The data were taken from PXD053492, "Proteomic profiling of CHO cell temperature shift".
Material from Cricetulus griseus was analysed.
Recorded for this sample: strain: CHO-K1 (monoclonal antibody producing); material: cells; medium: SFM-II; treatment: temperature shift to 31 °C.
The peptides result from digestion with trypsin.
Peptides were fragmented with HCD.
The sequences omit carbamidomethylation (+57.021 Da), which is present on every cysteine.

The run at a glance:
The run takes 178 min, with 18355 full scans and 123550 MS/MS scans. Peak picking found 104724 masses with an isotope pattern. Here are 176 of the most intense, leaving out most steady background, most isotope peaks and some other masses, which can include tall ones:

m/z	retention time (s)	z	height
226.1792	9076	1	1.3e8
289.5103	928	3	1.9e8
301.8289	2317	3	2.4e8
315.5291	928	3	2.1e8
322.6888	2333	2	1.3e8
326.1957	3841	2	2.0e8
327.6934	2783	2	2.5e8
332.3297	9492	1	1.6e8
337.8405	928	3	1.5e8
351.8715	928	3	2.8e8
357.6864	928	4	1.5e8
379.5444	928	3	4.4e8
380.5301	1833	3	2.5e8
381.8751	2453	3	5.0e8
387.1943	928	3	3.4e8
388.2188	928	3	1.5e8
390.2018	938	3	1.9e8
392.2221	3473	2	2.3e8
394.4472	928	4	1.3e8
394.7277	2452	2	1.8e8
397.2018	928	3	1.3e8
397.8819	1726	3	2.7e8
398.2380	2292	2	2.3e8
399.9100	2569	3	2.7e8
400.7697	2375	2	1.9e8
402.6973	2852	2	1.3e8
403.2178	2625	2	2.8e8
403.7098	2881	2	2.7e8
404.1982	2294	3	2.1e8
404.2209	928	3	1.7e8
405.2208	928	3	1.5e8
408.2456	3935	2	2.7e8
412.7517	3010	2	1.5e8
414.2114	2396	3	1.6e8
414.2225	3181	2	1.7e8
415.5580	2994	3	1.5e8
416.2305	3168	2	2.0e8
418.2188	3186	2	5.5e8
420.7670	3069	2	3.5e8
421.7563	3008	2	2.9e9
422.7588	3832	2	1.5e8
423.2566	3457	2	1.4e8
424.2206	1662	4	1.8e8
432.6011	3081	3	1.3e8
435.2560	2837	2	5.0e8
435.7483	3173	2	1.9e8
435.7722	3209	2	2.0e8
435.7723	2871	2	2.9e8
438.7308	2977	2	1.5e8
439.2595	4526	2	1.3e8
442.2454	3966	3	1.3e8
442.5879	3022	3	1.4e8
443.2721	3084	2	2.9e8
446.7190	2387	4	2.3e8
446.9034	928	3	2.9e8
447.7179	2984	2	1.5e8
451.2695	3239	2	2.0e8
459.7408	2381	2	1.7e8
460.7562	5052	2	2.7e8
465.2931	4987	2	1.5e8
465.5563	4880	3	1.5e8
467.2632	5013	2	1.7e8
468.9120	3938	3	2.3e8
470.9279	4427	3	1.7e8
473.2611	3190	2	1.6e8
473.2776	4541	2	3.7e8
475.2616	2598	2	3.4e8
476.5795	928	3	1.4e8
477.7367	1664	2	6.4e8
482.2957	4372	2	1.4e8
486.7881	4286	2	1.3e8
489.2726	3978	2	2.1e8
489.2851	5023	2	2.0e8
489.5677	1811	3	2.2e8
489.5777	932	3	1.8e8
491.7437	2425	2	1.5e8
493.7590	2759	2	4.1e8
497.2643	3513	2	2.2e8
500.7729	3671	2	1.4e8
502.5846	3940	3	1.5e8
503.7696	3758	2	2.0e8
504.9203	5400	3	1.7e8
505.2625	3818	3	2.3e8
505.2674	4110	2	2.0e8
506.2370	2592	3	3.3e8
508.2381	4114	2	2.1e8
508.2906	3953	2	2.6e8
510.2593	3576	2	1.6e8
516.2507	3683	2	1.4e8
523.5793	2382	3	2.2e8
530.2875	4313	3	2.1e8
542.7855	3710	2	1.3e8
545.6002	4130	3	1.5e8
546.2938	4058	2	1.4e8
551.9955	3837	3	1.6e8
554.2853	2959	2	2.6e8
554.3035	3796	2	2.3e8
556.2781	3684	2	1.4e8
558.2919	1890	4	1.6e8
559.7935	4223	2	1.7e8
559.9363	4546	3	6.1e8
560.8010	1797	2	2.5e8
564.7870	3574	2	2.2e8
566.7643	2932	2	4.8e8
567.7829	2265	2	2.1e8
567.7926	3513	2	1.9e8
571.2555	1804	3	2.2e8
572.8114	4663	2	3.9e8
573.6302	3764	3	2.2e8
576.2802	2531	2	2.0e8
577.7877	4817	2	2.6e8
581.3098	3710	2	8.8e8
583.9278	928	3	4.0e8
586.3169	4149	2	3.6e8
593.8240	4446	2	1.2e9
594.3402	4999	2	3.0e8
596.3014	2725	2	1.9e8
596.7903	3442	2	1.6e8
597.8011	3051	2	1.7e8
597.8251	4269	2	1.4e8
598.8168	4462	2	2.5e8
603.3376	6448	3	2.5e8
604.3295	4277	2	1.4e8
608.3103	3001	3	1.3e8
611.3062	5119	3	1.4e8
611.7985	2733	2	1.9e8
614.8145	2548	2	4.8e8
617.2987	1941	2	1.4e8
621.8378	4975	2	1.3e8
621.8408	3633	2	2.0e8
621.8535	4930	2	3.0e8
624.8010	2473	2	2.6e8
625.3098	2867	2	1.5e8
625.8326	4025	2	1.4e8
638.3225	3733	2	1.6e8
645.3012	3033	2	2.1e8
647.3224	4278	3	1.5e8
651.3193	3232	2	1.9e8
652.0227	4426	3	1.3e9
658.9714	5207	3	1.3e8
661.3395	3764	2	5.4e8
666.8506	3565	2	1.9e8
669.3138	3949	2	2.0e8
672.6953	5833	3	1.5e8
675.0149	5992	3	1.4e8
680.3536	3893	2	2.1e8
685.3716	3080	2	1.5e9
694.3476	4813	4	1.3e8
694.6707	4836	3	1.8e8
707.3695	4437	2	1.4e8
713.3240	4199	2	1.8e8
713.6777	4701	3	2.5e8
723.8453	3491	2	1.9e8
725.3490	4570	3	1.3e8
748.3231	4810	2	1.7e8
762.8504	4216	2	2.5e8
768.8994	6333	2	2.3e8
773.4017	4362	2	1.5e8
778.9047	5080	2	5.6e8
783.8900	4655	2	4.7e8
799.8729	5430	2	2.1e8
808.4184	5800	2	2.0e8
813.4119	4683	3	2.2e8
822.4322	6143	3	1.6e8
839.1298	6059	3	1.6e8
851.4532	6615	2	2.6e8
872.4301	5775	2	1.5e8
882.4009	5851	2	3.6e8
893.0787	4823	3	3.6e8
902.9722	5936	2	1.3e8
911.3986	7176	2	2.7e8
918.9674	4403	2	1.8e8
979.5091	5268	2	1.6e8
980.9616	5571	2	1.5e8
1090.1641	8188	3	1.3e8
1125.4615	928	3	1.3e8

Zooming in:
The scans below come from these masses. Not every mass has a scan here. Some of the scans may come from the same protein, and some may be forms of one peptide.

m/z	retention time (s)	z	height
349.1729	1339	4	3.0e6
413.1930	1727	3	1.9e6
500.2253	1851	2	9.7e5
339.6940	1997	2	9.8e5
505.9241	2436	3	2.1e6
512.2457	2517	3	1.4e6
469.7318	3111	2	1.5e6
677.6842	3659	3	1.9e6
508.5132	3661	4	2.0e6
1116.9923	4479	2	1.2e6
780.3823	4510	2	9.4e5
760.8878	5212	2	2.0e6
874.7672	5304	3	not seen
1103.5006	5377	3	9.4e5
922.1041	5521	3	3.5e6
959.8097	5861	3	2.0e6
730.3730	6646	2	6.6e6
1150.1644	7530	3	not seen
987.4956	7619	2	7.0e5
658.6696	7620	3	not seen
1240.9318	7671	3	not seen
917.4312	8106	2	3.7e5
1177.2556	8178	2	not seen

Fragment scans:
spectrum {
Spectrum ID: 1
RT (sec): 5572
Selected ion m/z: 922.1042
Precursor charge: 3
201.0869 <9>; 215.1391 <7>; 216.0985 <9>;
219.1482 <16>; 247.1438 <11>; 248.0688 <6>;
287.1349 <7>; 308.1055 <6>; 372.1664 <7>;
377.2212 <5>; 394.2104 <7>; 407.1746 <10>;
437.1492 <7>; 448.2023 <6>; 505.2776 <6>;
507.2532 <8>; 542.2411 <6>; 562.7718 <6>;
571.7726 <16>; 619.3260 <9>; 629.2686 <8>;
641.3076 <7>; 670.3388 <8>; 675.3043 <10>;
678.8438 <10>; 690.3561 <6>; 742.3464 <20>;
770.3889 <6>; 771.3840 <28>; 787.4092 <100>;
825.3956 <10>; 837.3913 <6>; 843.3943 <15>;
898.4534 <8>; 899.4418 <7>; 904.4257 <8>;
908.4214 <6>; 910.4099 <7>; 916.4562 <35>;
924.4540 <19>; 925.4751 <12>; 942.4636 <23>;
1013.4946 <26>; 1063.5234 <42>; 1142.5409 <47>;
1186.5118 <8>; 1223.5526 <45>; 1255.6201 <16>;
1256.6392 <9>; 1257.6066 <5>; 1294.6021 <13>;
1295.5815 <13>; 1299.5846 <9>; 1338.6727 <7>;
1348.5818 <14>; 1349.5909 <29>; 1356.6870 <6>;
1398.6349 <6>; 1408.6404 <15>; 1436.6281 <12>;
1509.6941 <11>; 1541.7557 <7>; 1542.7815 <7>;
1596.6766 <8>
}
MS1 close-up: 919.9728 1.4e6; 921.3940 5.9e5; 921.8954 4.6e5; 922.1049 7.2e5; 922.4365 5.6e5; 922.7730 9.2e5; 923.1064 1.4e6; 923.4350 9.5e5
Interpretation: AYHEQLTVAEITNACFEPANQMVK
Est. probability: 99%
Other candidates: none
Source protein: Tubulin alpha-1C chain (TUBA1C, P68365)
Ions assigned:
201.0869	internal AE
215.1391	internal LT
216.0985	internal TN
287.1349	internal TNA
308.1055	internal CF
372.1664	b(3)+
377.2212	y(3)+
394.2104	y(7)++
437.1492	internal CFE
505.2776	y(4)+
507.2532	b(9)++
542.2411	internal PANQM
562.7718	b(10)-H2O++
571.7726	b(10)++
619.3260	y(5)+
629.2686	b(5)+
641.3076	internal PANQMV
670.3388	b(12)-NH3++
678.8438	b(12)++
690.3561	y(6)+
742.3464	b(6)+
770.3889	y(7)-NH3+
771.3840	b(14)++
787.4092	y(7)+
825.3956	b(7)-H2O+
843.3943	b(7)+
898.4534	y(8)-H2O+
899.4418	y(8)-NH3+
916.4562	y(8)+
924.4540	b(8)-H2O+
942.4636	b(8)+
1013.4946	b(9)+
1063.5234	y(9)+
1142.5409	b(10)+
1223.5526	y(10)+
1255.6201	b(11)+
1294.6021	y(11)+
1338.6727	b(12)-H2O+
1356.6870	b(12)+
1408.6404	y(12)+
1509.6941	y(13)+
1541.7557	b(14)+

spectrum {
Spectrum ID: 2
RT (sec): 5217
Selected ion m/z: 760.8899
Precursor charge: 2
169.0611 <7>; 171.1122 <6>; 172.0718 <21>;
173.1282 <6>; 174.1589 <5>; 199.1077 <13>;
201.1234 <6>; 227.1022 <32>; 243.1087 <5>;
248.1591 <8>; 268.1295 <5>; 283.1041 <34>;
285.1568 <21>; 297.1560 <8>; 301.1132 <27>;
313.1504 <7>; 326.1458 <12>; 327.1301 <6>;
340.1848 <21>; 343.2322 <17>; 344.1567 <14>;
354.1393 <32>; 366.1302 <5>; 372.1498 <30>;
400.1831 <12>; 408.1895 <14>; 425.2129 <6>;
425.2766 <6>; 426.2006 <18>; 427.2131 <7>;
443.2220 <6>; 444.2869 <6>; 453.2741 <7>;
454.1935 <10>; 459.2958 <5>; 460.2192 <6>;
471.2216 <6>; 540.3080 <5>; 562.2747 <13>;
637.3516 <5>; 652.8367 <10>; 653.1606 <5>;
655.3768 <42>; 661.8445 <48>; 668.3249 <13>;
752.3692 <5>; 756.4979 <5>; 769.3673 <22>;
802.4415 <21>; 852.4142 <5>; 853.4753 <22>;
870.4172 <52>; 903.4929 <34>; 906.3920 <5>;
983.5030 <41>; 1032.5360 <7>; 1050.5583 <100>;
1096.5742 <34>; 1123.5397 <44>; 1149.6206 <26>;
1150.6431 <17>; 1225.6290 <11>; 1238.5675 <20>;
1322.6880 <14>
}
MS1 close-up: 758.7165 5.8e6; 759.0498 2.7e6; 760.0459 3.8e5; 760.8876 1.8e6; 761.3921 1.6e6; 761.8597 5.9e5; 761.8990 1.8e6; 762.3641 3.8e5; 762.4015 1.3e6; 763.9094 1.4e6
Interpretation: EGNAVFTFPNTPVK
Est. probability: 99%
Other candidates: none
Source protein: Sulfide:quinone oxidoreductase, mitochondrial (Sqor, A0A8C2MSC4)
Ions assigned:
169.0611	b(2)-H2O+
243.1087	internal GNA
283.1041	b(3)-H2O+
301.1132	b(3)+
313.1504	internal PNT
343.2322	y(3)+
344.1567	a(4)+
354.1393	b(4)-H2O+
372.1498	b(4)+
443.2220	a(5)+
444.2869	y(4)+
454.1935	b(5)-NH3+
460.2192	internal TFPN
471.2216	b(5)+
540.3080	y(5)-H2O+
655.3768	y(6)+
752.3692	parent-NH3++
802.4415	y(7)+
903.4929	y(8)+
1032.5360	y(9)-H2O+
1050.5583	y(9)+
1149.6206	y(10)+
Likely also present: NGLDPDTSYNIWK (2+), giving b(2)+ 172.0718, b(3)+ 285.1568, b(4)+ 400.1831, y(9)+ 1123.5397, y(10)+ 1238.5675

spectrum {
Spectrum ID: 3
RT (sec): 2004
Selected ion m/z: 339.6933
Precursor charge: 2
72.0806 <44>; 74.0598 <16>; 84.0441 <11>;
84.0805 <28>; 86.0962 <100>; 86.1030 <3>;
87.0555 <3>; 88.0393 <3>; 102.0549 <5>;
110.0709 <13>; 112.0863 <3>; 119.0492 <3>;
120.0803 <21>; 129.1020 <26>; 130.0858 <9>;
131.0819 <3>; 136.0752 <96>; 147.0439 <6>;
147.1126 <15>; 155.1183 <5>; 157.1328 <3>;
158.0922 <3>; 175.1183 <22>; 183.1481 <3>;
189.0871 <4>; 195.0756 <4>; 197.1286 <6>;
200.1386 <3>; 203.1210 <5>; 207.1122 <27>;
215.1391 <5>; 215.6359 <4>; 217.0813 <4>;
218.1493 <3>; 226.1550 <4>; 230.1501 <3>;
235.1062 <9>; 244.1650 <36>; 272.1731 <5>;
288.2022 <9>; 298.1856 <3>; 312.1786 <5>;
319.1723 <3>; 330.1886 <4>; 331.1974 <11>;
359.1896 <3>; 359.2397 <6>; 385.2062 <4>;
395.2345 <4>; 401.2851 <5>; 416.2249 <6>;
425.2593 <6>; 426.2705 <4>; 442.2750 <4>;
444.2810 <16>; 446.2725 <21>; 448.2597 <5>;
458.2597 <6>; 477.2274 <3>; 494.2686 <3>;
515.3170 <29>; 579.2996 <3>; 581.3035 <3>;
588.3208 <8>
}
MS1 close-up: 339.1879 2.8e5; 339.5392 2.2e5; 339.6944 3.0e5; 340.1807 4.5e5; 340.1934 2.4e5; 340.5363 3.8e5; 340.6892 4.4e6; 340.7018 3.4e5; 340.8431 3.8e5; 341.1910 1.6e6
Interpretation: not identified

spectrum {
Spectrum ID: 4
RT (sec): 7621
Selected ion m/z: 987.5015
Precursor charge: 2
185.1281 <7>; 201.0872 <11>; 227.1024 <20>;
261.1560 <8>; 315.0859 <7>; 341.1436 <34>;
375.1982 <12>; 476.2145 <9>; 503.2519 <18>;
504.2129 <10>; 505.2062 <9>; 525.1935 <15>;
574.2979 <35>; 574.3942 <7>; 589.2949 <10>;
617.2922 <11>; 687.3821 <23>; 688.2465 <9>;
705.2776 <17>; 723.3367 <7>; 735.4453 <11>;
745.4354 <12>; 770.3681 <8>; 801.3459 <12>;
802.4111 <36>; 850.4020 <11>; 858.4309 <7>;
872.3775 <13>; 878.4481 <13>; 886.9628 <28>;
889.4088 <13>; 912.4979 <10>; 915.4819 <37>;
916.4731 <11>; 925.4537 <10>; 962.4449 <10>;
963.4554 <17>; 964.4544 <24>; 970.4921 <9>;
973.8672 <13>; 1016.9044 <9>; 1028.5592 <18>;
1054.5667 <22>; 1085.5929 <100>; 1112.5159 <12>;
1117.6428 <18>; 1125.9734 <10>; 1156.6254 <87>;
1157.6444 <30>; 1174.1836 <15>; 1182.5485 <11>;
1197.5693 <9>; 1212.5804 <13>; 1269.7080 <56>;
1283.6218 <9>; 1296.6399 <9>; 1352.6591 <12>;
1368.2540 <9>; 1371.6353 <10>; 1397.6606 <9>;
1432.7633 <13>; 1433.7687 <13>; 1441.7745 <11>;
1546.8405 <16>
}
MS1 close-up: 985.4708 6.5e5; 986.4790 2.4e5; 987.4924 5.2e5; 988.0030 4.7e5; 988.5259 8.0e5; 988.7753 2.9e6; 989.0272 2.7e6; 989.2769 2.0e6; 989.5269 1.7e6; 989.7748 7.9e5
Interpretation: NSPENYLAGLLDLAQNNK
Est. probability: 99%
Other candidates: none
Source protein: Deoxyribonuclease TATDN1 (Tatdn1, A0A9J7GJI1)
Ions assigned:
185.1281	internal LA
227.1024	internal PE
261.1560	y(2)+
341.1436	internal PEN
375.1982	y(3)+
503.2519	y(4)+
525.1935	b(5)-NH3+
574.2979	y(5)+
617.2922	internal PENYL
687.3821	y(6)+
688.2465	b(6)-NH3+
705.2776	b(6)+
801.3459	b(7)-NH3+
802.4111	y(7)+
872.3775	b(8)-NH3+
878.4481	y(16)-NH3++
886.9628	y(16)++
889.4088	b(8)+
915.4819	y(8)+
1028.5592	y(9)+
1085.5929	y(10)+
1156.6254	y(11)+
1269.7080	y(12)+
1432.7633	y(13)+
1433.7687	y(13)+ iso1
1546.8405	y(14)+

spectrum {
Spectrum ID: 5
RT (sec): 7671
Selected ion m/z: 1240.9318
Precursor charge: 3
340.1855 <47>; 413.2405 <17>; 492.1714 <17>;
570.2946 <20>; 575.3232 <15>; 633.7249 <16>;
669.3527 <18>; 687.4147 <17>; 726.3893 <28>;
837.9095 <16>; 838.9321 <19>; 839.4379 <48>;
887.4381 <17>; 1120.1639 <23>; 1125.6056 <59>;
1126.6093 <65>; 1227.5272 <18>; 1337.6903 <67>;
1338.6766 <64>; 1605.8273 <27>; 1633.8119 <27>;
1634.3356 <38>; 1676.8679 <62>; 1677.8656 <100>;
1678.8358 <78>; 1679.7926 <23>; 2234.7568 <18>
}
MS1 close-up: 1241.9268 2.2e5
Interpretation: VALEVQNSTTEDEEQEQIPELPDPNLDMGILPR isolated at M+1
Est. probability: 45%
Other candidates: VALEVQN[Deamidated]STTEDEEQEQIPELPDPNLDMGILPR (prob. 5%)
Either deamidation, or the instrument picked a heavier isotope.
Source protein: DNA polymerase (H671_xg20590, A0A061HZJ2), if the peptide is right
Ions assigned (top candidate):
340.1855	internal IPE
413.2405	b(4)+
669.3527	y(12)++
838.9321	y(15)++
839.4379	y(15)++ iso1
1125.6056	y(10)+
1126.6093	y(10)+ iso1
1337.6903	y(12)+
1676.8679	y(15)+
1677.8656	y(15)+ iso1

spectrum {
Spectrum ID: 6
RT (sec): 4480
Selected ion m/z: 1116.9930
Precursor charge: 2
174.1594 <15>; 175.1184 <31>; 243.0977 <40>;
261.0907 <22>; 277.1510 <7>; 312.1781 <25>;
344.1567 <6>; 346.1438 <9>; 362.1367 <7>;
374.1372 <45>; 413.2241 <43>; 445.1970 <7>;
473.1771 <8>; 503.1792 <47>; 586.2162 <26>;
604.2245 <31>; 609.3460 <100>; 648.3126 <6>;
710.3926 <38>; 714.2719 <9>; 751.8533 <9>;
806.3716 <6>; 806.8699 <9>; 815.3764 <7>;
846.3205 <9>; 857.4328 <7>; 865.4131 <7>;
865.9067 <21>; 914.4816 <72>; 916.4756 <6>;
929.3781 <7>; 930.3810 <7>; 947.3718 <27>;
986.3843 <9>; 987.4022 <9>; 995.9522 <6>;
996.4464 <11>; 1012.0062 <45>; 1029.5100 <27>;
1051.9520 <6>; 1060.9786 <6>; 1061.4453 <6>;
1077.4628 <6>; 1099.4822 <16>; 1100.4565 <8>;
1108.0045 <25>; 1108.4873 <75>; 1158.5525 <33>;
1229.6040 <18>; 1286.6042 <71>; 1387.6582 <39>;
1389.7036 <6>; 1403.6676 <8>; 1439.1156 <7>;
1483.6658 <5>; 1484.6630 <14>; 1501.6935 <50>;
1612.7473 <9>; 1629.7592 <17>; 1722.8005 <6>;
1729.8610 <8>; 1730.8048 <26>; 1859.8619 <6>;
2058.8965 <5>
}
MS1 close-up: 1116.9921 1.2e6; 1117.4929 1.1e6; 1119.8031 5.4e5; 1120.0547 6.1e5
Interpretation: [Acetyl]-AEMETQNTGAEDGFTPVTHR
Est. probability: 99%
Other candidates: none
Source protein: RNA-binding protein PNO1 (Pno1, A0A8C2QEG5)
Ions assigned:
175.1184	y(1)+
243.0977	b(2)+
261.0907	internal EM
312.1781	y(2)+
344.1567	internal TQN
346.1438	a(3)+
362.1367	internal MET
374.1372	b(3)+
413.2241	y(3)+
503.1792	b(4)+
586.2162	b(5)-H2O+
604.2245	b(5)+
609.3460	y(5)+
710.3926	y(6)+
714.2719	b(6)-H2O+
806.3716	y(15)-H2O++
806.8699	y(15)-NH3++
815.3764	y(15)++
846.3205	b(7)+
865.9067	y(16)++
914.4816	y(8)+
947.3718	b(8)+
986.3843	b(9)-H2O+
995.9522	y(18)++
996.4464	y(18)++ iso1
1029.5100	y(9)+
1051.9520	y(19)-NH3++
1108.4873	parent-NH3++
1158.5525	y(10)+
1286.6042	y(12)+
1387.6582	y(13)+
1484.6630	y(14)-NH3+
1501.6935	y(14)+
1629.7592	y(15)+
1730.8048	y(16)+
1859.8619	y(17)+

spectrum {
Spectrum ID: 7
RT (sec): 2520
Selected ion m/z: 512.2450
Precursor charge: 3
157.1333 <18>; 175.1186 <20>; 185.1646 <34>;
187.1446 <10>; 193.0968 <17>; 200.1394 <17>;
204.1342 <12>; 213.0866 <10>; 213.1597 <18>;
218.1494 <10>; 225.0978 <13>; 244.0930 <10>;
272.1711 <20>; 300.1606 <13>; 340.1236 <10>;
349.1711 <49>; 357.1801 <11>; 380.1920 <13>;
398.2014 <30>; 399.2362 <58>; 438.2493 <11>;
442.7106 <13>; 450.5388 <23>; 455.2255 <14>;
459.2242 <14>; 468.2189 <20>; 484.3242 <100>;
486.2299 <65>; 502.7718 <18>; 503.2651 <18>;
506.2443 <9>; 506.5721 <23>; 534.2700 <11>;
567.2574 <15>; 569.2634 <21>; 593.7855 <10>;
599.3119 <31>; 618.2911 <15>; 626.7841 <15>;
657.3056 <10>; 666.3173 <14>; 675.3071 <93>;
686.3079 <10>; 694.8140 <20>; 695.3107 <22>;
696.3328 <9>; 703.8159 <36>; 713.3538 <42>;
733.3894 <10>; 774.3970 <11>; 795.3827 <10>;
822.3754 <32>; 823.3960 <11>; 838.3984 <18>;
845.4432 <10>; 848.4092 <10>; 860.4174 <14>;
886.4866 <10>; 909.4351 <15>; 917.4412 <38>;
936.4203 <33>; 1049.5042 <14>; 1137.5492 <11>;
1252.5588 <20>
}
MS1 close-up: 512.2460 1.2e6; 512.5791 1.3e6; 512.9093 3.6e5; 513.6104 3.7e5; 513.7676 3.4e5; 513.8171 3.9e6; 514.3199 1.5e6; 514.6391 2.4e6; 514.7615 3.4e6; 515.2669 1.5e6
Interpretation: no reliable match
A peptide near this m/z would explain some peaks: KGPNGYGFNLHSDK (3+), giving y(3)+ 349.1711, y(4)+ 486.2299, y(5)+ 599.3119, y(6)+ 713.3538, y(8)+ 917.4412

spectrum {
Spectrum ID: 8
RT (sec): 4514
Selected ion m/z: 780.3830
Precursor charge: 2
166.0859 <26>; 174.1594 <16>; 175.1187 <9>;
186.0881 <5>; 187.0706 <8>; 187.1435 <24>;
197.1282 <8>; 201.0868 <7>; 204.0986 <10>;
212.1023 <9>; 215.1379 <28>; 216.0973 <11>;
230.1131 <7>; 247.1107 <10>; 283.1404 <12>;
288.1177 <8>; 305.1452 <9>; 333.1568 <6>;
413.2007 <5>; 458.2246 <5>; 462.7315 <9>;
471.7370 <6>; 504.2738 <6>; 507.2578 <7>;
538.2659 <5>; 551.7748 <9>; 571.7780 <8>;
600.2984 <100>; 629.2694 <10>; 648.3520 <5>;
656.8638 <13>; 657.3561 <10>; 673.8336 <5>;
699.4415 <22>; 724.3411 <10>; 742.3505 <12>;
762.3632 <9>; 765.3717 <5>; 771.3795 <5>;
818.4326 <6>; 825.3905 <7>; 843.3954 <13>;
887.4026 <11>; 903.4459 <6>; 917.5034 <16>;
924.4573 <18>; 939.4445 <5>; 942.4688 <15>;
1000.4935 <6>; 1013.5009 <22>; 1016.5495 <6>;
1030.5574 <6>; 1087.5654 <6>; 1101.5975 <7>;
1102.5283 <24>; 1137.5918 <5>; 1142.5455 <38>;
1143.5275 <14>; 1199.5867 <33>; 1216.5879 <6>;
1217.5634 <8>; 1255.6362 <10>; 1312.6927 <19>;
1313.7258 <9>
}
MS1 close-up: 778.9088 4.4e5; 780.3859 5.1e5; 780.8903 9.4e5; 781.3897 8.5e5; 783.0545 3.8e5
Relative to scan 1, the neutral mass is about 1204.54 Da lighter. The peaks in common include that scan's b(6)+, b(7)+, b(8)+, b(9)+, b(9)++, b(10)+, b(10)++ and b(11)+. Moved by the same mass: that scan's y(12)+ to 204.0986 (y(2)+ here).
Interpretation: AYHEQLTVAEITNA
Est. probability: 99%
Other candidates: none
Source protein: Tubulin alpha-1C chain (TUBA1C, P68365)
Ions assigned:
186.0881	y(2)-H2O+
187.0706	y(2)-NH3+
187.1435	internal LT-CO
197.1282	internal LT-H2O
201.0868	internal AE
204.0986	y(2)+
215.1379	internal LT
216.0973	internal TN
288.1177	y(3)-NH3+
305.1452	y(3)+
413.2007	b(7)-H2O++
458.2246	internal EITN
462.7315	b(8)-H2O++
471.7370	b(8)++
507.2578	b(9)++
571.7780	b(10)++
600.2984	y(6)-H2O+
629.2694	b(5)+
724.3411	b(6)-H2O+
742.3505	b(6)+
771.3795	parent-H2O++
818.4326	y(8)+
825.3905	b(7)-H2O+
843.3954	b(7)+
924.4573	b(8)-H2O+
942.4688	b(8)+
1013.5009	b(9)+
1142.5455	b(10)+
1255.6362	b(11)+

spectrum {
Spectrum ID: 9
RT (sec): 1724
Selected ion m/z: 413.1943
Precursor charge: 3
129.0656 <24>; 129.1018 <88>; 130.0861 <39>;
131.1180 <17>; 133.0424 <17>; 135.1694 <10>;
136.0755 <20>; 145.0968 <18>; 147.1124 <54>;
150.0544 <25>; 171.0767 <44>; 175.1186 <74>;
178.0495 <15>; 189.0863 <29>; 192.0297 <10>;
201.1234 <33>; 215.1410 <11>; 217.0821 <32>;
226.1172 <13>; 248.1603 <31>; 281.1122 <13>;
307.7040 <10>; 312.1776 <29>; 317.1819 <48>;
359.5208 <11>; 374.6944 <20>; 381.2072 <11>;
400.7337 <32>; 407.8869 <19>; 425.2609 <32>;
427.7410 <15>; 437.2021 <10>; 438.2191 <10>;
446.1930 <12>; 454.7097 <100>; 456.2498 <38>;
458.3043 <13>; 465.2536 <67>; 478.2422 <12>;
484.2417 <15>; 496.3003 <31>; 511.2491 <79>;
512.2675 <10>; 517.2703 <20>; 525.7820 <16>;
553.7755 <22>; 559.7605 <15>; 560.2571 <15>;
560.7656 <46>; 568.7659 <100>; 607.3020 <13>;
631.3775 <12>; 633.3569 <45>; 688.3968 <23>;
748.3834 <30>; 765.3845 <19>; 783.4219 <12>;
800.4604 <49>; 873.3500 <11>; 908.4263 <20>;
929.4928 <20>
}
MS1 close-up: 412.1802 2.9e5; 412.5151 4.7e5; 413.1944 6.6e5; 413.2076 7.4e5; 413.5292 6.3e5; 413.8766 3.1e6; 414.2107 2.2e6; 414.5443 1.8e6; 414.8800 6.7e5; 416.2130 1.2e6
Interpretation: TDLCDHALHR
Est. probability: 99%
Other candidates: none
Source protein: Canopy FGF signaling regulator 2 (Cnpy2, G3HRP2)
Ions assigned:
133.0424	imm(C(cam))
175.1186	y(1)+
189.0863	a(2)+
217.0821	b(2)+
312.1776	y(2)+
317.1819	y(5)++
374.6944	y(6)++
425.2609	y(3)+
446.1930	y(7)-NH3++
454.7097	y(7)++
496.3003	y(4)+
511.2491	y(8)++
559.7605	y(9)-H2O++
560.2571	y(9)-NH3++
568.7659	y(9)++
633.3569	y(5)+
748.3834	y(6)+

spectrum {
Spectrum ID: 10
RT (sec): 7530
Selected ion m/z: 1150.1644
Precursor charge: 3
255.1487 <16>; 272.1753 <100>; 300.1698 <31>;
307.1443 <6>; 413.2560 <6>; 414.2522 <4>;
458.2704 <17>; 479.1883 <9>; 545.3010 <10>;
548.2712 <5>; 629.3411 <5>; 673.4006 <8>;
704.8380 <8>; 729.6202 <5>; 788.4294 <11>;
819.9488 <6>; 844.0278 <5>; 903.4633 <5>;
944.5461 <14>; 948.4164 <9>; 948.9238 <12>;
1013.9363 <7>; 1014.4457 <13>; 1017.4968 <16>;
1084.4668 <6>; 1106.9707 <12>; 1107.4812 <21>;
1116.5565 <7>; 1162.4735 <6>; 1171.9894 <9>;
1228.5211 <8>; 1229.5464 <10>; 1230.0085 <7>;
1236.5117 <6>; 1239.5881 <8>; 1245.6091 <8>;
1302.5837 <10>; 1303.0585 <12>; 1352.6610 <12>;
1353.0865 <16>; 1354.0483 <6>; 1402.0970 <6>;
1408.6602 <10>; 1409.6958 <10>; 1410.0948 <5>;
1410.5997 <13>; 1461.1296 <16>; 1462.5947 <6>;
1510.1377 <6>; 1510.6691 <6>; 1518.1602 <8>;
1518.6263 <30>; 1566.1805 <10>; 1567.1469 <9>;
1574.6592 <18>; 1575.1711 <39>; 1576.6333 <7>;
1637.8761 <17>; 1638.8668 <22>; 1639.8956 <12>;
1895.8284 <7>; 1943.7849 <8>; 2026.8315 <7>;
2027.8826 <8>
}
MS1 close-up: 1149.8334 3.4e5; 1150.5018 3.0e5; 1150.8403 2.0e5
Interpretation: WILDTDTFN[Deamidated]EWMNEEDYEVNDDKSPVSR
Est. probability: 45%
Other candidates: WILDTDTFNEWMNEEDYEVNDDKSPVSR isolated at M+1 (prob. 15%)
Either deamidation, or the instrument picked a heavier isotope.
Source protein: SWI/SNF complex subunit SMARCC2 isoform X14 (Smarcc2, A0A9J7F6I4), if the peptide is right
Ions assigned (top candidate):
272.1753	a(2)+
300.1698	b(2)+
413.2560	b(3)+
458.2704	y(4)+
545.3010	y(5)+
629.3411	b(5)+
673.4006	y(6)+
704.8380	y(12)++
788.4294	y(7)+
903.4633	y(8)+
948.4164	y(16)++
948.9238	y(16)++ iso1
1013.9363	y(17)++
1014.4457	y(17)++ iso1
1017.4968	y(9)+
1106.9707	y(18)++
1107.4812	b(9)+
1116.5565	y(10)+
1162.4735	y(19)-H2O++
1245.6091	y(11)+
1353.0865	y(22)++
1402.0970	y(23)-NH3++
1408.6602	y(12)+
1410.5997	y(23)++
1461.1296	y(24)++
1518.6263	y(25)++
1566.1805	y(26)-H2O++
1575.1711	y(26)++
1895.8284	y(16)+
2026.8315	y(17)+

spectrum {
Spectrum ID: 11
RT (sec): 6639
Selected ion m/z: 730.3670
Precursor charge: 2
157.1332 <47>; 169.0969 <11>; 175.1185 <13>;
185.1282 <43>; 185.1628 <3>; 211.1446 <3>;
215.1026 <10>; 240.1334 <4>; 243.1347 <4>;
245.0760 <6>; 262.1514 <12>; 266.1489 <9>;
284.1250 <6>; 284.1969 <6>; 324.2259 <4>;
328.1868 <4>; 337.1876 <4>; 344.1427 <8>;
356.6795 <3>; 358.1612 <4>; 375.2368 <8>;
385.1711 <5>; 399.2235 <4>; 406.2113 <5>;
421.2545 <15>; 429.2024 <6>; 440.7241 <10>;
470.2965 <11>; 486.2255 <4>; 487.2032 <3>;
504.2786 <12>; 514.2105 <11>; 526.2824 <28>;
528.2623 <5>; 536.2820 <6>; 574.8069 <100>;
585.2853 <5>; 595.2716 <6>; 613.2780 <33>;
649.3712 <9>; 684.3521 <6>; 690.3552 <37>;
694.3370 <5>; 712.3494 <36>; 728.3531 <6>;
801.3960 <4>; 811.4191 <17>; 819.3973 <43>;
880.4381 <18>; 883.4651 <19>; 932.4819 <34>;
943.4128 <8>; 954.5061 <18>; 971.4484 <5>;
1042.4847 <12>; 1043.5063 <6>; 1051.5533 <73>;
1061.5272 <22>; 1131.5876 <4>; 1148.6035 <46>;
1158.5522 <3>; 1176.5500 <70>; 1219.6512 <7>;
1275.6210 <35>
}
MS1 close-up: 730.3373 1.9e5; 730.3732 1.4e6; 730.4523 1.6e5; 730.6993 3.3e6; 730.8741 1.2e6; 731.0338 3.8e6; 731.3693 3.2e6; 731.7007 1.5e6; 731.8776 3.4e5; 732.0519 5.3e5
Interpretation: ALVDELEWEISR
Est. probability: 90%
Other candidates: none
Source protein: Canopy FGF signaling regulator 2 (Cnpy2, G3HRP2)
Ions assigned:
157.1332	a(2)+
175.1185	y(1)+
185.1282	b(2)+
262.1514	y(2)+
284.1969	b(3)+
328.1868	internal LVD
344.1427	internal VDE
358.1612	internal DEL
375.2368	y(3)+
399.2235	b(4)+
487.2032	internal DELE
504.2786	y(4)+
528.2623	b(5)+
690.3552	y(5)+
801.3960	y(6)-H2O+
819.3973	y(6)+
932.4819	y(7)+
1043.5063	y(8)-H2O+
1061.5272	y(8)+
1158.5522	y(9)-H2O+
1176.5500	y(9)+
1275.6210	y(10)+
Likely also present: VPADTEVVCAPPAAYIDFVR (3+), giving y(3)+ 421.2545, y(4)+ 536.2820, b(6)+ 613.2780, b(7)+ 712.3494, b(8)+ 811.4191, y(7)+ 883.4651, y(8)+ 954.5061, b(9)+ 971.4484, b(10)+ 1042.4847, y(9)+ 1051.5533, y(10)+ 1148.6035, y(11)+ 1219.6512

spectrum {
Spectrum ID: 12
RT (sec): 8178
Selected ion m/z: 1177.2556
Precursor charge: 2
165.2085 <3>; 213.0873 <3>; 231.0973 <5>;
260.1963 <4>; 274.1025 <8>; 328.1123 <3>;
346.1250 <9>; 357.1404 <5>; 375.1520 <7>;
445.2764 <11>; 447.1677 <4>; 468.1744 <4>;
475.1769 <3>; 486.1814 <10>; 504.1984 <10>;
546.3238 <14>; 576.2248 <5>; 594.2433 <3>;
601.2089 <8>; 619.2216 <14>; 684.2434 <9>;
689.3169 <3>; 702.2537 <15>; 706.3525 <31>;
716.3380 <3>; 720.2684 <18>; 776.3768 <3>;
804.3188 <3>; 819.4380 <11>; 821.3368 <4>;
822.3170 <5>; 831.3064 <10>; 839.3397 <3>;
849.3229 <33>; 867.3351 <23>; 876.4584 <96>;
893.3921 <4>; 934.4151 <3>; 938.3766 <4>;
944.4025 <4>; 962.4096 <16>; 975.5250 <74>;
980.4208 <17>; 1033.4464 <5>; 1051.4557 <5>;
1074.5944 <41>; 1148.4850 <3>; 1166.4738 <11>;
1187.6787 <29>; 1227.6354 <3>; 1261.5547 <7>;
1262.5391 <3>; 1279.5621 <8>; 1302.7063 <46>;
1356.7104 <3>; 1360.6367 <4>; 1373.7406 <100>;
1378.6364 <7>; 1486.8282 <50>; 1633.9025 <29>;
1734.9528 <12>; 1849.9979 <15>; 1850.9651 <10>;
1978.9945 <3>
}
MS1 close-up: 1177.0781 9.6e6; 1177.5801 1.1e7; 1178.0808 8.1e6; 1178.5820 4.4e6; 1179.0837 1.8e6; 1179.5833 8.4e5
Interpretation: no reliable match

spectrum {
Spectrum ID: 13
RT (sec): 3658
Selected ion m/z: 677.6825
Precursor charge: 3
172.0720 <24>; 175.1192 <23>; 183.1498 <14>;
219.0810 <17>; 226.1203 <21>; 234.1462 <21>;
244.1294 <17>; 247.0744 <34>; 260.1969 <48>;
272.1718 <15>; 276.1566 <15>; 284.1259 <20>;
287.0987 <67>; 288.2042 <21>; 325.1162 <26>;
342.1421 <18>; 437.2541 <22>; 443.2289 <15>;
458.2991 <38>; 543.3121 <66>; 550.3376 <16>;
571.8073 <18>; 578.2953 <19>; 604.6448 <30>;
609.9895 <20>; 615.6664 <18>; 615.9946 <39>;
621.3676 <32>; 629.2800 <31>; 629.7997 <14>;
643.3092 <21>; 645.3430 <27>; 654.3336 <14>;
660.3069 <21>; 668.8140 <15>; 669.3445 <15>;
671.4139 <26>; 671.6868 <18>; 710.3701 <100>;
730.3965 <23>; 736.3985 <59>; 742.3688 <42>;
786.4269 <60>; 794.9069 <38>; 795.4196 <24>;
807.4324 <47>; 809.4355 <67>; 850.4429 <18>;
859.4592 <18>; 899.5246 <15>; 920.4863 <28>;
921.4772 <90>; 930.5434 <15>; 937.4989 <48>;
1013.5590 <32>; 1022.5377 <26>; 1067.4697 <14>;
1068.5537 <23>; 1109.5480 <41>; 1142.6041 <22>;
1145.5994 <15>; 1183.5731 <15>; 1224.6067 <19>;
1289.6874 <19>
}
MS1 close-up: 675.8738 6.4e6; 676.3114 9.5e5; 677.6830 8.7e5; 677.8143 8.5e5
Interpretation: ADKQEAVFENLDKPGEIK
Est. probability: 99%
Other candidates: none
Source protein: Sulfide:quinone oxidoreductase, mitochondrial (Sqor, A0A8C2MSC4)
Ions assigned:
260.1969	y(2)+
284.1259	internal PGE
443.2289	b(4)+
543.3121	y(5)+
571.8073	y(10)++
615.6664	y(16)+++
643.3092	b(6)+
645.3430	y(11)++
671.4139	y(6)+
671.6868	parent-H2O+++
730.3965	y(13)++
742.3688	b(7)+
786.4269	y(7)+
794.9069	y(14)++
850.4429	y(15)-NH3++
899.5246	y(8)+
1013.5590	y(9)+
1142.6041	y(10)+
1289.6874	y(11)+
Likely also present: GNDMQVGTYIEK (2+), giving b(2)+ 172.0720, y(2)+ 276.1566, b(3)+ 287.0987, y(6)+ 710.3701, y(8)+ 937.4989, y(10)+ 1183.5731

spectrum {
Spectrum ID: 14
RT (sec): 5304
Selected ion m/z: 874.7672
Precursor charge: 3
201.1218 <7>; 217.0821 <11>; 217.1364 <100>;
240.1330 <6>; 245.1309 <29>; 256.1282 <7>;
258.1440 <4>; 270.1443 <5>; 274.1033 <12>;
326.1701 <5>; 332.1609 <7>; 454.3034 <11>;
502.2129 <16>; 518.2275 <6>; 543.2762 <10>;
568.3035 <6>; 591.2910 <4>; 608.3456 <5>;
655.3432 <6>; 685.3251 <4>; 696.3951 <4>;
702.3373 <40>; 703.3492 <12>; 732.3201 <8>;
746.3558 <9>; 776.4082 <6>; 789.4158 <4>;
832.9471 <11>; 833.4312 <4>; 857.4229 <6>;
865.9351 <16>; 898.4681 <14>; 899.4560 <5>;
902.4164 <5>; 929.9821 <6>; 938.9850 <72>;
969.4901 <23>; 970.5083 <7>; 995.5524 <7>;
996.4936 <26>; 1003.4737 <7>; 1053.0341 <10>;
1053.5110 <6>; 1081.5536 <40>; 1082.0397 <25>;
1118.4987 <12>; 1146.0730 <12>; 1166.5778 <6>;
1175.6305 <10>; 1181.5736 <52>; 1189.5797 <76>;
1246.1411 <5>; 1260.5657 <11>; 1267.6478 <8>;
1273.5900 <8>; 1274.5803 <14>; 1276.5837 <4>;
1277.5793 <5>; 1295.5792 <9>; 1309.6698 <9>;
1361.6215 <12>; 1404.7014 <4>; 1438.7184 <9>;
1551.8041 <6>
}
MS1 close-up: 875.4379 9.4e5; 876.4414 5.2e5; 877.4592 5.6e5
Interpretation: MISEGLDPDLLEKPDAPVPNGASEK
Est. probability: 99%
Other candidates: none
Source protein: WASH complex subunit 3 (Washc3, A0A8C2MJ83)
Ions assigned:
201.1218	internal IS
217.0821	internal SE
217.1364	a(2)+
245.1309	b(2)+
258.1440	y(2)-H2O+
274.1033	internal SEG
326.1701	internal LDP
332.1609	b(3)+
518.2275	b(5)+
591.2910	y(12)++
655.3432	y(13)++
685.3251	y(7)-NH3+
696.3951	internal PDLLEK
702.3373	y(7)+
776.4082	y(15)++
832.9471	y(16)++
898.4681	y(9)+
929.9821	y(18)-H2O++
938.9850	y(18)++
969.4901	y(10)+
996.4936	y(19)++
1053.0341	y(20)++
1053.5110	b(10)-H2O+
1081.5536	y(21)++
1146.0730	y(22)++
1166.5778	b(11)-H2O+
1181.5736	y(12)+
1189.5797	y(23)++
1246.1411	y(24)++
1309.6698	y(13)+
1438.7184	y(14)+
1551.8041	y(15)+

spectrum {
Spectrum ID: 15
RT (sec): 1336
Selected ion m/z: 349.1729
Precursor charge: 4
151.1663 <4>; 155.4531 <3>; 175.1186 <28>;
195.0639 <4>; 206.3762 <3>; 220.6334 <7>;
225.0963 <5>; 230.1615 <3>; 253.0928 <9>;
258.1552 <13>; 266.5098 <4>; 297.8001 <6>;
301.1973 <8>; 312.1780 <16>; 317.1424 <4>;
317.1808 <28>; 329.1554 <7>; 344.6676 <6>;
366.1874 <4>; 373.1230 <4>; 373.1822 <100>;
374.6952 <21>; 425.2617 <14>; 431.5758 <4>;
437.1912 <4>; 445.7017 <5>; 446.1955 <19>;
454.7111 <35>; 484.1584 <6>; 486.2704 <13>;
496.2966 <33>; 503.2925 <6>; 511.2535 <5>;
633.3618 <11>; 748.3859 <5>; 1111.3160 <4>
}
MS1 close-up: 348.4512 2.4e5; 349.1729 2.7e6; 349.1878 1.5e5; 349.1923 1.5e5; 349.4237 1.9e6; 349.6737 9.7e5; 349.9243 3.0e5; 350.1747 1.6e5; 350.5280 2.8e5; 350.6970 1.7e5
Against scan 9, the neutral mass is about 156.10 Da heavier. Recurring here: that scan's y(3)+, y(4)+, y(5)+, y(5)++, y(6)+, y(6)++, y(7)++ and y(8)++. Shifted by that mass: that scan's b(2)+ to 373.1822 (b(3)+ here).
Interpretation: RTDLCDHALHR
Est. probability: 99%
Other candidates: none
Source protein: Canopy FGF signaling regulator 2 (Cnpy2, G3HRP2)
Ions assigned:
175.1186	y(1)+
225.0963	internal DH-CO
230.1615	a(2)+
253.0928	internal DH
258.1552	b(2)+
312.1780	y(2)+
317.1808	y(5)++
344.6676	parent-H2O++++
366.1874	y(6)-NH3++
373.1822	b(3)+
374.6952	y(6)++
425.2617	y(3)+
445.7017	y(7)-H2O++
446.1955	y(7)-NH3++
454.7111	y(7)++
484.1584	internal CDHA
486.2704	b(4)+
496.2966	y(4)+
511.2535	y(8)++
633.3618	y(5)+
748.3859	y(6)+

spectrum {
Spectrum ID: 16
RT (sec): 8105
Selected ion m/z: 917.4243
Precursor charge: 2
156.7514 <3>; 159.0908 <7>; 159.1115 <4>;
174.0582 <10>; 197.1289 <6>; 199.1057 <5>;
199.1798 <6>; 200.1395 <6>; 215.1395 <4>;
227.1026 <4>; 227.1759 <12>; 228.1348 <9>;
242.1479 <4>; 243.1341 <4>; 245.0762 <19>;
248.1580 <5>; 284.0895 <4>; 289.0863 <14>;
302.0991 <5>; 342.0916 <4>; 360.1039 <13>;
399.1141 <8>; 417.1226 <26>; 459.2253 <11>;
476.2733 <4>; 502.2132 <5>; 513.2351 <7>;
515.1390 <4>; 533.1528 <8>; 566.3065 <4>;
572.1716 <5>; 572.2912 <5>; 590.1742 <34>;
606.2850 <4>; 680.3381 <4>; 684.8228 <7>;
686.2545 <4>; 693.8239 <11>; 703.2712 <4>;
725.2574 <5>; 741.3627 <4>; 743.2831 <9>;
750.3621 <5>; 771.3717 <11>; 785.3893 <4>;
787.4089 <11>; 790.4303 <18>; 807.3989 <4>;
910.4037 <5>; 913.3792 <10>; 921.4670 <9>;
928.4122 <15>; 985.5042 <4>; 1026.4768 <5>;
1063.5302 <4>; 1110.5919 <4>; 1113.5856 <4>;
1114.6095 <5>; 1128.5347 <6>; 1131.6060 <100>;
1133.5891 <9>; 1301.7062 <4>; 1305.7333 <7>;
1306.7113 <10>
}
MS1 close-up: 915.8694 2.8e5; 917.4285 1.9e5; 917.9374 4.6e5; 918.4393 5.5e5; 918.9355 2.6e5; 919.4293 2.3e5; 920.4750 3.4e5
Interpretation: [Acetyl]-MDEDGLPLMGSGIDLTK
Est. probability: 90%
Other candidates: none
Source protein: WASH complex subunit 3 (Washc3, A0A8C2MJ83)
Ions assigned:
174.0582	b(1)+
197.1289	internal LT-H2O
215.1395	internal LT
245.0762	internal DE
248.1580	y(2)+
284.0895	internal EDG-H2O
289.0863	b(2)+
302.0991	internal EDG
342.0916	internal DED-H2O
360.1039	internal DED
417.1226	internal DEDG
476.2733	y(4)+
515.1390	b(4)-H2O+
533.1528	b(4)+
566.3065	y(11)++
572.1716	b(5)-H2O+
590.1742	b(5)+
790.4303	y(8)+
921.4670	y(9)+
1113.5856	y(11)-H2O+
1131.6060	y(11)+
1301.7062	y(13)+

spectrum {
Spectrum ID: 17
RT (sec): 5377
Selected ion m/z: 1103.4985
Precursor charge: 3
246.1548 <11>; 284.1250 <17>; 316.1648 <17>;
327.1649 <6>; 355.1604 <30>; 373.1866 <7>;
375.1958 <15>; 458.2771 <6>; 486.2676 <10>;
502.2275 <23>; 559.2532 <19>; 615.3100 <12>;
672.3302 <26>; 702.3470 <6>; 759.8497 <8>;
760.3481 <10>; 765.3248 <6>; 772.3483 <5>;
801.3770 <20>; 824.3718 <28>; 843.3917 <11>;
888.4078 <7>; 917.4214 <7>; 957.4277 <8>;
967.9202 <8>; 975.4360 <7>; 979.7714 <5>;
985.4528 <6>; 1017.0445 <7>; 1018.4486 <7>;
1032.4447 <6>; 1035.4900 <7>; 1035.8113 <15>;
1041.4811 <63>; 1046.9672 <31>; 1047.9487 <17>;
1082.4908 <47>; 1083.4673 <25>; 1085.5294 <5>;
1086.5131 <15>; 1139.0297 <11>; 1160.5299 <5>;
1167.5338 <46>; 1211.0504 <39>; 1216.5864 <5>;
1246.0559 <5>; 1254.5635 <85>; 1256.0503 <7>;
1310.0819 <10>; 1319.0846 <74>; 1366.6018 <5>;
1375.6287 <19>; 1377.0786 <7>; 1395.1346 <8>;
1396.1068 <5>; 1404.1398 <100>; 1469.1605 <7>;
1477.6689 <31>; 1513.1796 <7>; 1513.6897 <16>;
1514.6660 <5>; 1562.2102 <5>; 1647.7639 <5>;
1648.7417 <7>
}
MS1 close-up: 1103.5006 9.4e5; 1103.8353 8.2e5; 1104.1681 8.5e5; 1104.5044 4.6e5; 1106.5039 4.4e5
Interpretation: ADPAFGLESSGIAGTTADEPERIEESSTDEAR
Est. probability: 99%
Other candidates: none
Source protein: SWI/SNF complex subunit SMARCC2 isoform X14 (Smarcc2, A0A9J7F6I4)
Ions assigned:
246.1548	y(2)+
284.1250	b(3)+
316.1648	internal PAF
327.1649	a(4)+
355.1604	b(4)+
373.1866	internal PAFG
375.1958	y(3)+
486.2676	internal PAFGL
502.2275	b(5)+
559.2532	b(6)+
615.3100	internal PAFGLE
672.3302	b(7)+
759.8497	y(13)++
760.3481	y(13)++ iso1
765.3248	y(7)+
801.3770	b(8)+
824.3718	y(14)++
888.4078	b(9)+
917.4214	y(16)++
957.4277	b(10)-H2O+
967.9202	y(17)++
975.4360	b(10)+
1018.4486	y(18)++
1032.4447	b(11)+
1041.4811	y(30)+++
1046.9672	y(19)++
1082.4908	y(20)++
1139.0297	y(21)++
1167.5338	y(22)++
1211.0504	y(23)++
1216.5864	b(13)+
1246.0559	y(24)-NH3++
1254.5635	y(24)++
1310.0819	y(25)-H2O++
1319.0846	y(25)++
1366.6018	y(26)-H2O++
1375.6287	y(26)++
1395.1346	y(27)-H2O++
1404.1398	y(27)++
1469.1605	y(28)-NH3++
1477.6689	y(28)++
1513.1796	y(29)++
1513.6897	y(29)++ iso1
1647.7639	y(14)+

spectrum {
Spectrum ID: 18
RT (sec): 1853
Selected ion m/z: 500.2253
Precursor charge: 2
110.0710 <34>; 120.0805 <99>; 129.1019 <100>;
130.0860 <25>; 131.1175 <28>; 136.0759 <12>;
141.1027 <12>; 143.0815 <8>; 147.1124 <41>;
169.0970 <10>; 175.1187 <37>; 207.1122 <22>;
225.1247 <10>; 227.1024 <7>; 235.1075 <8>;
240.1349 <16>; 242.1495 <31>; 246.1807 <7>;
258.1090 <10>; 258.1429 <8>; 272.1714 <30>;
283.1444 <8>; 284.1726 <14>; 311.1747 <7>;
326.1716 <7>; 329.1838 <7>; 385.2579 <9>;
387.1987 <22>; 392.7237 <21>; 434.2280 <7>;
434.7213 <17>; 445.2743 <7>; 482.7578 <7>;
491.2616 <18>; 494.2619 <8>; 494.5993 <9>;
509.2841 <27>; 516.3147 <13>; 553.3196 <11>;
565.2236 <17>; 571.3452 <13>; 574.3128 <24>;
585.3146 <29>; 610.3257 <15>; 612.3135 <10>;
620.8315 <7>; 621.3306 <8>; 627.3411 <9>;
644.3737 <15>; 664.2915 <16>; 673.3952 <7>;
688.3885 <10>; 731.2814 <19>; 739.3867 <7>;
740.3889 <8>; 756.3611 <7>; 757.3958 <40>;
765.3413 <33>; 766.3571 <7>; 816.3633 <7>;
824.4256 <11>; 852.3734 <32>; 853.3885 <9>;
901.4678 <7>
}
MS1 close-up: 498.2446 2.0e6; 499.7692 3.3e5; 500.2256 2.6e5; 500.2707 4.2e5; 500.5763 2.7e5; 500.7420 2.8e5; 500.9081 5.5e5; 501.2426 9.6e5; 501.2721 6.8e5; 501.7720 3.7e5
Interpretation: FSTVCEEK
Est. probability: 99%
Other candidates: none
Source protein: WASH complex subunit 3 (Washc3, A0A8C2MJ83)
Ions assigned:
120.0805	imm(F)
129.1019	y(1)-H2O+
130.0860	y(1)-NH3+
147.1124	y(1)+
207.1122	a(2)+
235.1075	b(2)+
258.1429	y(2)-H2O+
565.2236	y(4)+
664.2915	y(5)+
765.3413	y(6)+
852.3734	y(7)+

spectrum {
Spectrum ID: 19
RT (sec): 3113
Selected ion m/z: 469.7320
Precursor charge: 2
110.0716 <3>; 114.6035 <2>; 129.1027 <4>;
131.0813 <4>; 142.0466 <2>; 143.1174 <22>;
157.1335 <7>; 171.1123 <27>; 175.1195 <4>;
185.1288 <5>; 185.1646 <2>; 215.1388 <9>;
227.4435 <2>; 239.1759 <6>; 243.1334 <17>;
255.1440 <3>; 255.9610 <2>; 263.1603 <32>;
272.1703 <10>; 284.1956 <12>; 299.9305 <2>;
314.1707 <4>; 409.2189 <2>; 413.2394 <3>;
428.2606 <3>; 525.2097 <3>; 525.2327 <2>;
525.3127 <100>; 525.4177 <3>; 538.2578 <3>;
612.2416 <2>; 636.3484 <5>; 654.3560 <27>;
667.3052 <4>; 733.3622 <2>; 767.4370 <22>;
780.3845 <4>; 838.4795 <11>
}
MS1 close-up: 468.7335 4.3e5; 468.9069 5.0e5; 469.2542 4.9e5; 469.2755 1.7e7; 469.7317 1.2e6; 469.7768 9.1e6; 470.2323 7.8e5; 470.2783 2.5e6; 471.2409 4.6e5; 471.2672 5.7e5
Interpretation: SALEEFSR
Est. probability: 90%
Other candidates: none
Source protein: SWI/SNF complex subunit SMARCC2 isoform X14 (Smarcc2, A0A9J7F6I4)
Ions assigned:
131.0813	a(2)+
175.1195	y(1)+
409.2189	y(3)+
538.2578	y(4)+
667.3052	y(5)+
780.3845	y(6)+
Likely also present: VAIEPGVPR (2+), giving b(2)+ 171.1123, y(2)+ 272.1703, b(3)+ 284.1956, b(4)+ 413.2394, y(4)+ 428.2606, y(5)+ 525.3127, y(6)+ 654.3560, y(7)+ 767.4370, y(8)+ 838.4795

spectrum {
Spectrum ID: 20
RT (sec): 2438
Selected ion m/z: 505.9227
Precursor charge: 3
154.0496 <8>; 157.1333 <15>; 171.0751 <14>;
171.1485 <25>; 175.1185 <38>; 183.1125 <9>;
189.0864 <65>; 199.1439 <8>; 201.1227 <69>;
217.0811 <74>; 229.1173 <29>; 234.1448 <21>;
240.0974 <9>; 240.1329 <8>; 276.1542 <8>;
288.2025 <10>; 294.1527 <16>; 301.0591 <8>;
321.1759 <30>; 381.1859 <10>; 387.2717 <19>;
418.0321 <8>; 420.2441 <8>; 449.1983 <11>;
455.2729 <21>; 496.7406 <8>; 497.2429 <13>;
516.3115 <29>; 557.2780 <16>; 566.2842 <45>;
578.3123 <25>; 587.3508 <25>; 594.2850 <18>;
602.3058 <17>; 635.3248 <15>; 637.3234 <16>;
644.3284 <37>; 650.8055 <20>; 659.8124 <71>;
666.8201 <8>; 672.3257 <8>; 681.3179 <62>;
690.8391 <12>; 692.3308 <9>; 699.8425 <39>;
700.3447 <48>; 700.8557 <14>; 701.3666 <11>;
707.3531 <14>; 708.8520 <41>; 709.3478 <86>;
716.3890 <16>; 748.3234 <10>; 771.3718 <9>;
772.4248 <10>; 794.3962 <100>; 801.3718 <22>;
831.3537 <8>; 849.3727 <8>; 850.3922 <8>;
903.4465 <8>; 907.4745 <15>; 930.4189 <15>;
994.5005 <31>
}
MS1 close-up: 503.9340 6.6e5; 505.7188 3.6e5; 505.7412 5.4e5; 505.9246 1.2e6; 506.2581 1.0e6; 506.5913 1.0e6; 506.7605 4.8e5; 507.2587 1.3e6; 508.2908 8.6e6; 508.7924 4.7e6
Interpretation: VEGVHSLSEASVSSK
Est. probability: 99%
Other candidates: none
Source protein: OTU domain-containing protein 4 (Otud4, A0A8C2QDI9)
Ions assigned:
201.1227	a(2)+
229.1173	b(2)+
234.1448	y(2)+
294.1527	internal GVH
321.1759	y(3)+
381.1859	internal GVHS
420.2441	y(4)+
557.2780	y(11)-H2O++
566.2842	y(11)++
578.3123	y(6)+
635.3248	y(13)-H2O++
644.3284	y(13)++
699.8425	y(14)-H2O++
700.3447	y(14)-H2O++ iso1
707.3531	y(7)+
708.8520	y(14)++
907.4745	y(9)+
994.5005	y(10)+
Likely also present: VVDRDSEEAEVIR (3+), giving y(1)+ 175.1185, b(2)+ 199.1439, y(2)+ 288.2025, y(3)+ 387.2717, y(4)+ 516.3115, y(5)+ 587.3508, b(6)+ 672.3257, y(6)+ 716.3890, b(7)+ 801.3718, b(8)+ 930.4189

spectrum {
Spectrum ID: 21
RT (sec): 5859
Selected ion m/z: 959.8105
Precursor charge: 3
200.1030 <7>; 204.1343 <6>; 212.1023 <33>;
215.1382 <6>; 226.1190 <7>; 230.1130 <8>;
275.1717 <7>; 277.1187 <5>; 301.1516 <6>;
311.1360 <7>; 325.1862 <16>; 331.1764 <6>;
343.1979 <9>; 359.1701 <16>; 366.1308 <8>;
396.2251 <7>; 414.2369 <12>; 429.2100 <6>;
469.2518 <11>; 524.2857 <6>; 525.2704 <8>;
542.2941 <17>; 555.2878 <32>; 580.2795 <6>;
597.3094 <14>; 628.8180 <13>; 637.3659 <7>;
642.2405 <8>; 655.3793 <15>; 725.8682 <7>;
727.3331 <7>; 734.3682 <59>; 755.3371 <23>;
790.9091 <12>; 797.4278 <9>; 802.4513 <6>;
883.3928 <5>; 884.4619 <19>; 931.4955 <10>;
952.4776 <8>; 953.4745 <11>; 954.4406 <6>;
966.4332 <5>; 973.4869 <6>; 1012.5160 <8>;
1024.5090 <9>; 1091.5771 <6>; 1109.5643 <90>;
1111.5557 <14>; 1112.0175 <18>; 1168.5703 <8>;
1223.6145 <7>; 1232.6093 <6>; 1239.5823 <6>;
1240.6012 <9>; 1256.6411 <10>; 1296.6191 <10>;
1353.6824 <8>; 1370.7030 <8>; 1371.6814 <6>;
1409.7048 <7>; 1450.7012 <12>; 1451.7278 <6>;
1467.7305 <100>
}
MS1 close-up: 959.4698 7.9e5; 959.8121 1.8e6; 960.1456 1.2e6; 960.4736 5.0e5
Interpretation: unknown
A peptide near this m/z would explain some peaks: LTQAQIFEYSDIPNFPQSTVQGHAGK (3+), giving y(2)+ 204.1343, b(2)+ 215.1382, y(3)+ 275.1717, b(3)+ 343.1979, b(4)+ 414.2369, y(5)+ 469.2518, b(5)+ 542.2941, y(6)+ 597.3094, b(6)+ 655.3793, y(8)+ 797.4278, b(7)+ 802.4513, y(9)+ 884.4619, y(10)+ 1012.5160, y(11)+ 1109.5643, y(12)+ 1256.6411, b(11)+ 1296.6191, y(14)+ 1467.7305

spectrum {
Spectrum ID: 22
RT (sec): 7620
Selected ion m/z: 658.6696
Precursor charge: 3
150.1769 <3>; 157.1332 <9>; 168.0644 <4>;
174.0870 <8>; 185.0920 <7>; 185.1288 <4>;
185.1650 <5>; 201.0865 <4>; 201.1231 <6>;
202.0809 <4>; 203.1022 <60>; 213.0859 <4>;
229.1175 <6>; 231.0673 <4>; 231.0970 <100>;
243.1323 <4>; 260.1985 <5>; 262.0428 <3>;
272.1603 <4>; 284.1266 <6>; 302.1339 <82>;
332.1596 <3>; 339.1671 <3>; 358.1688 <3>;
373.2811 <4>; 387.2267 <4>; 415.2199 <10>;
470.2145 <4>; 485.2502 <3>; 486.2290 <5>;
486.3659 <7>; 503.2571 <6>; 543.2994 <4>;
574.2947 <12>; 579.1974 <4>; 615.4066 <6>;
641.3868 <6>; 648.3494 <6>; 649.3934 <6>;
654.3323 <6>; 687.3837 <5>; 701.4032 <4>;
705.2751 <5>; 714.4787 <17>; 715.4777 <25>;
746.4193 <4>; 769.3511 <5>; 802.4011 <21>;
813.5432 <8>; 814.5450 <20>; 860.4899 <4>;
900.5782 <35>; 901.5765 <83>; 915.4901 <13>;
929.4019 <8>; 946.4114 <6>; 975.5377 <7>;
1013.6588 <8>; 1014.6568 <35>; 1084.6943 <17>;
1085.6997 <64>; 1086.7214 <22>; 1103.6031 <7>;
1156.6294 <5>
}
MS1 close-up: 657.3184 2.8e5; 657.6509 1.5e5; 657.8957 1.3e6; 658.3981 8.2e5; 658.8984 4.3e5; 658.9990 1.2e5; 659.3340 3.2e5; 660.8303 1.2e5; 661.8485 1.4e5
The same neutral mass as scan 4, in a different charge state and at about the same time. The peaks in common include scan 4's b(6)+, y(4)+, y(5)+, y(6)+, y(7)+, y(8)+ and y(11)+.
Interpretation: NSPENYLAGLLDLAQNNK
Est. probability: 90%
Other candidates: none
Source protein: Deoxyribonuclease TATDN1 (Tatdn1, A0A9J7GJI1)
Ions assigned:
174.0870	a(2)+
202.0809	b(2)+
358.1688	y(3)-NH3+
486.2290	y(4)-NH3+
503.2571	y(4)+
543.2994	y(10)++
574.2947	y(5)+
687.3837	y(6)+
705.2751	b(6)+
802.4011	y(7)+
915.4901	y(8)+
929.4019	b(9)-NH3+
946.4114	b(9)+
1156.6294	y(11)+
Likely also present: TEALSVVELLLK (2+), giving b(2)+ 231.0970, y(2)+ 260.1985, b(3)+ 302.1339, y(3)+ 373.2811, b(4)+ 415.2199, y(4)+ 486.3659, y(5)+ 615.4066, y(6)+ 714.4787, y(7)+ 813.5432, y(8)+ 900.5782, y(9)+ 1013.6588, y(10)+ 1084.6943

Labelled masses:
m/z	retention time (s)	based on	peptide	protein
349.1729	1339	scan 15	RTDLCDHALHR	Cnpy2
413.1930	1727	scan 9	TDLCDHALHR	Cnpy2
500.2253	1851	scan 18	FSTVCEEK	Washc3
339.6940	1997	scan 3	no label	-
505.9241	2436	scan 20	VEGVHSLSEASVSSK	Otud4
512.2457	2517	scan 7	no label	-
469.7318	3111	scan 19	SALEEFSR	Smarcc2
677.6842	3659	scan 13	ADKQEAVFENLDKPGEIK	Sqor
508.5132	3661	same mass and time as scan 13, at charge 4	ADKQEAVFENLDKPGEIK	Sqor
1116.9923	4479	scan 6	[Acetyl]-AEMETQNTGAEDGFTPVTHR	Pno1
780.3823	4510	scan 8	AYHEQLTVAEITNA	TUBA1C
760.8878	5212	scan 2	EGNAVFTFPNTPVK	Sqor
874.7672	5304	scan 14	MISEGLDPDLLEKPDAPVPNGASEK	Washc3
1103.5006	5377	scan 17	ADPAFGLESSGIAGTTADEPERIEESSTDEAR	Smarcc2
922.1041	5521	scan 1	AYHEQLTVAEITNACFEPANQMVK	TUBA1C
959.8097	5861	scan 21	no label	-
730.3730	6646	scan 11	ALVDELEWEISR	Cnpy2
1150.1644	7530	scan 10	WILDTDTFN[Deamidated]EWMNEEDYEVNDDKSPVSR (only a guess)	Smarcc2, if the peptide is right
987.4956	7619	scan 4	NSPENYLAGLLDLAQNNK	Tatdn1
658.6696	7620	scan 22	NSPENYLAGLLDLAQNNK	Tatdn1
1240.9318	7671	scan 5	VALEVQNSTTEDEEQEQIPELPDPNLDMGILPR isolated at M+1 (only a guess)	DNA polymerase (A0A061HZJ2), if the peptide is right
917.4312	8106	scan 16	[Acetyl]-MDEDGLPLMGSGIDLTK	Washc3
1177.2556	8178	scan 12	no label	-

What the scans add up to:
- Scans 1 and 8: 2 peptides of Tubulin alpha-1C chain (TUBA1C, P68365). These scans cover residues 281-304 of its 449 residues.
- Scans 2 and 13: 2 peptides of Sulfide:quinone oxidoreductase, mitochondrial (Sqor, A0A8C2MSC4). These scans cover residues 188-201 and 269-286 of its 451 residues.
- Scans 9, 11 and 15: 3 peptides of Canopy FGF signaling regulator 2 (Cnpy2, G3HRP2). These scans cover residues 33-44 and 167-177 of its 182 residues.
- Scans 14, 16 and 18: 3 peptides of WASH complex subunit 3 (Washc3, A0A8C2MJ83). These scans cover residues 1-17, 44-51 and 156-180 of its 194 residues.
- Scans 17 and 19: 2 peptides of SWI/SNF complex subunit SMARCC2 isoform X14 (Smarcc2, A0A9J7F6I4). These scans cover residues 731-738 and 765-796 of its 1245 residues. Scan 10 may belong here too.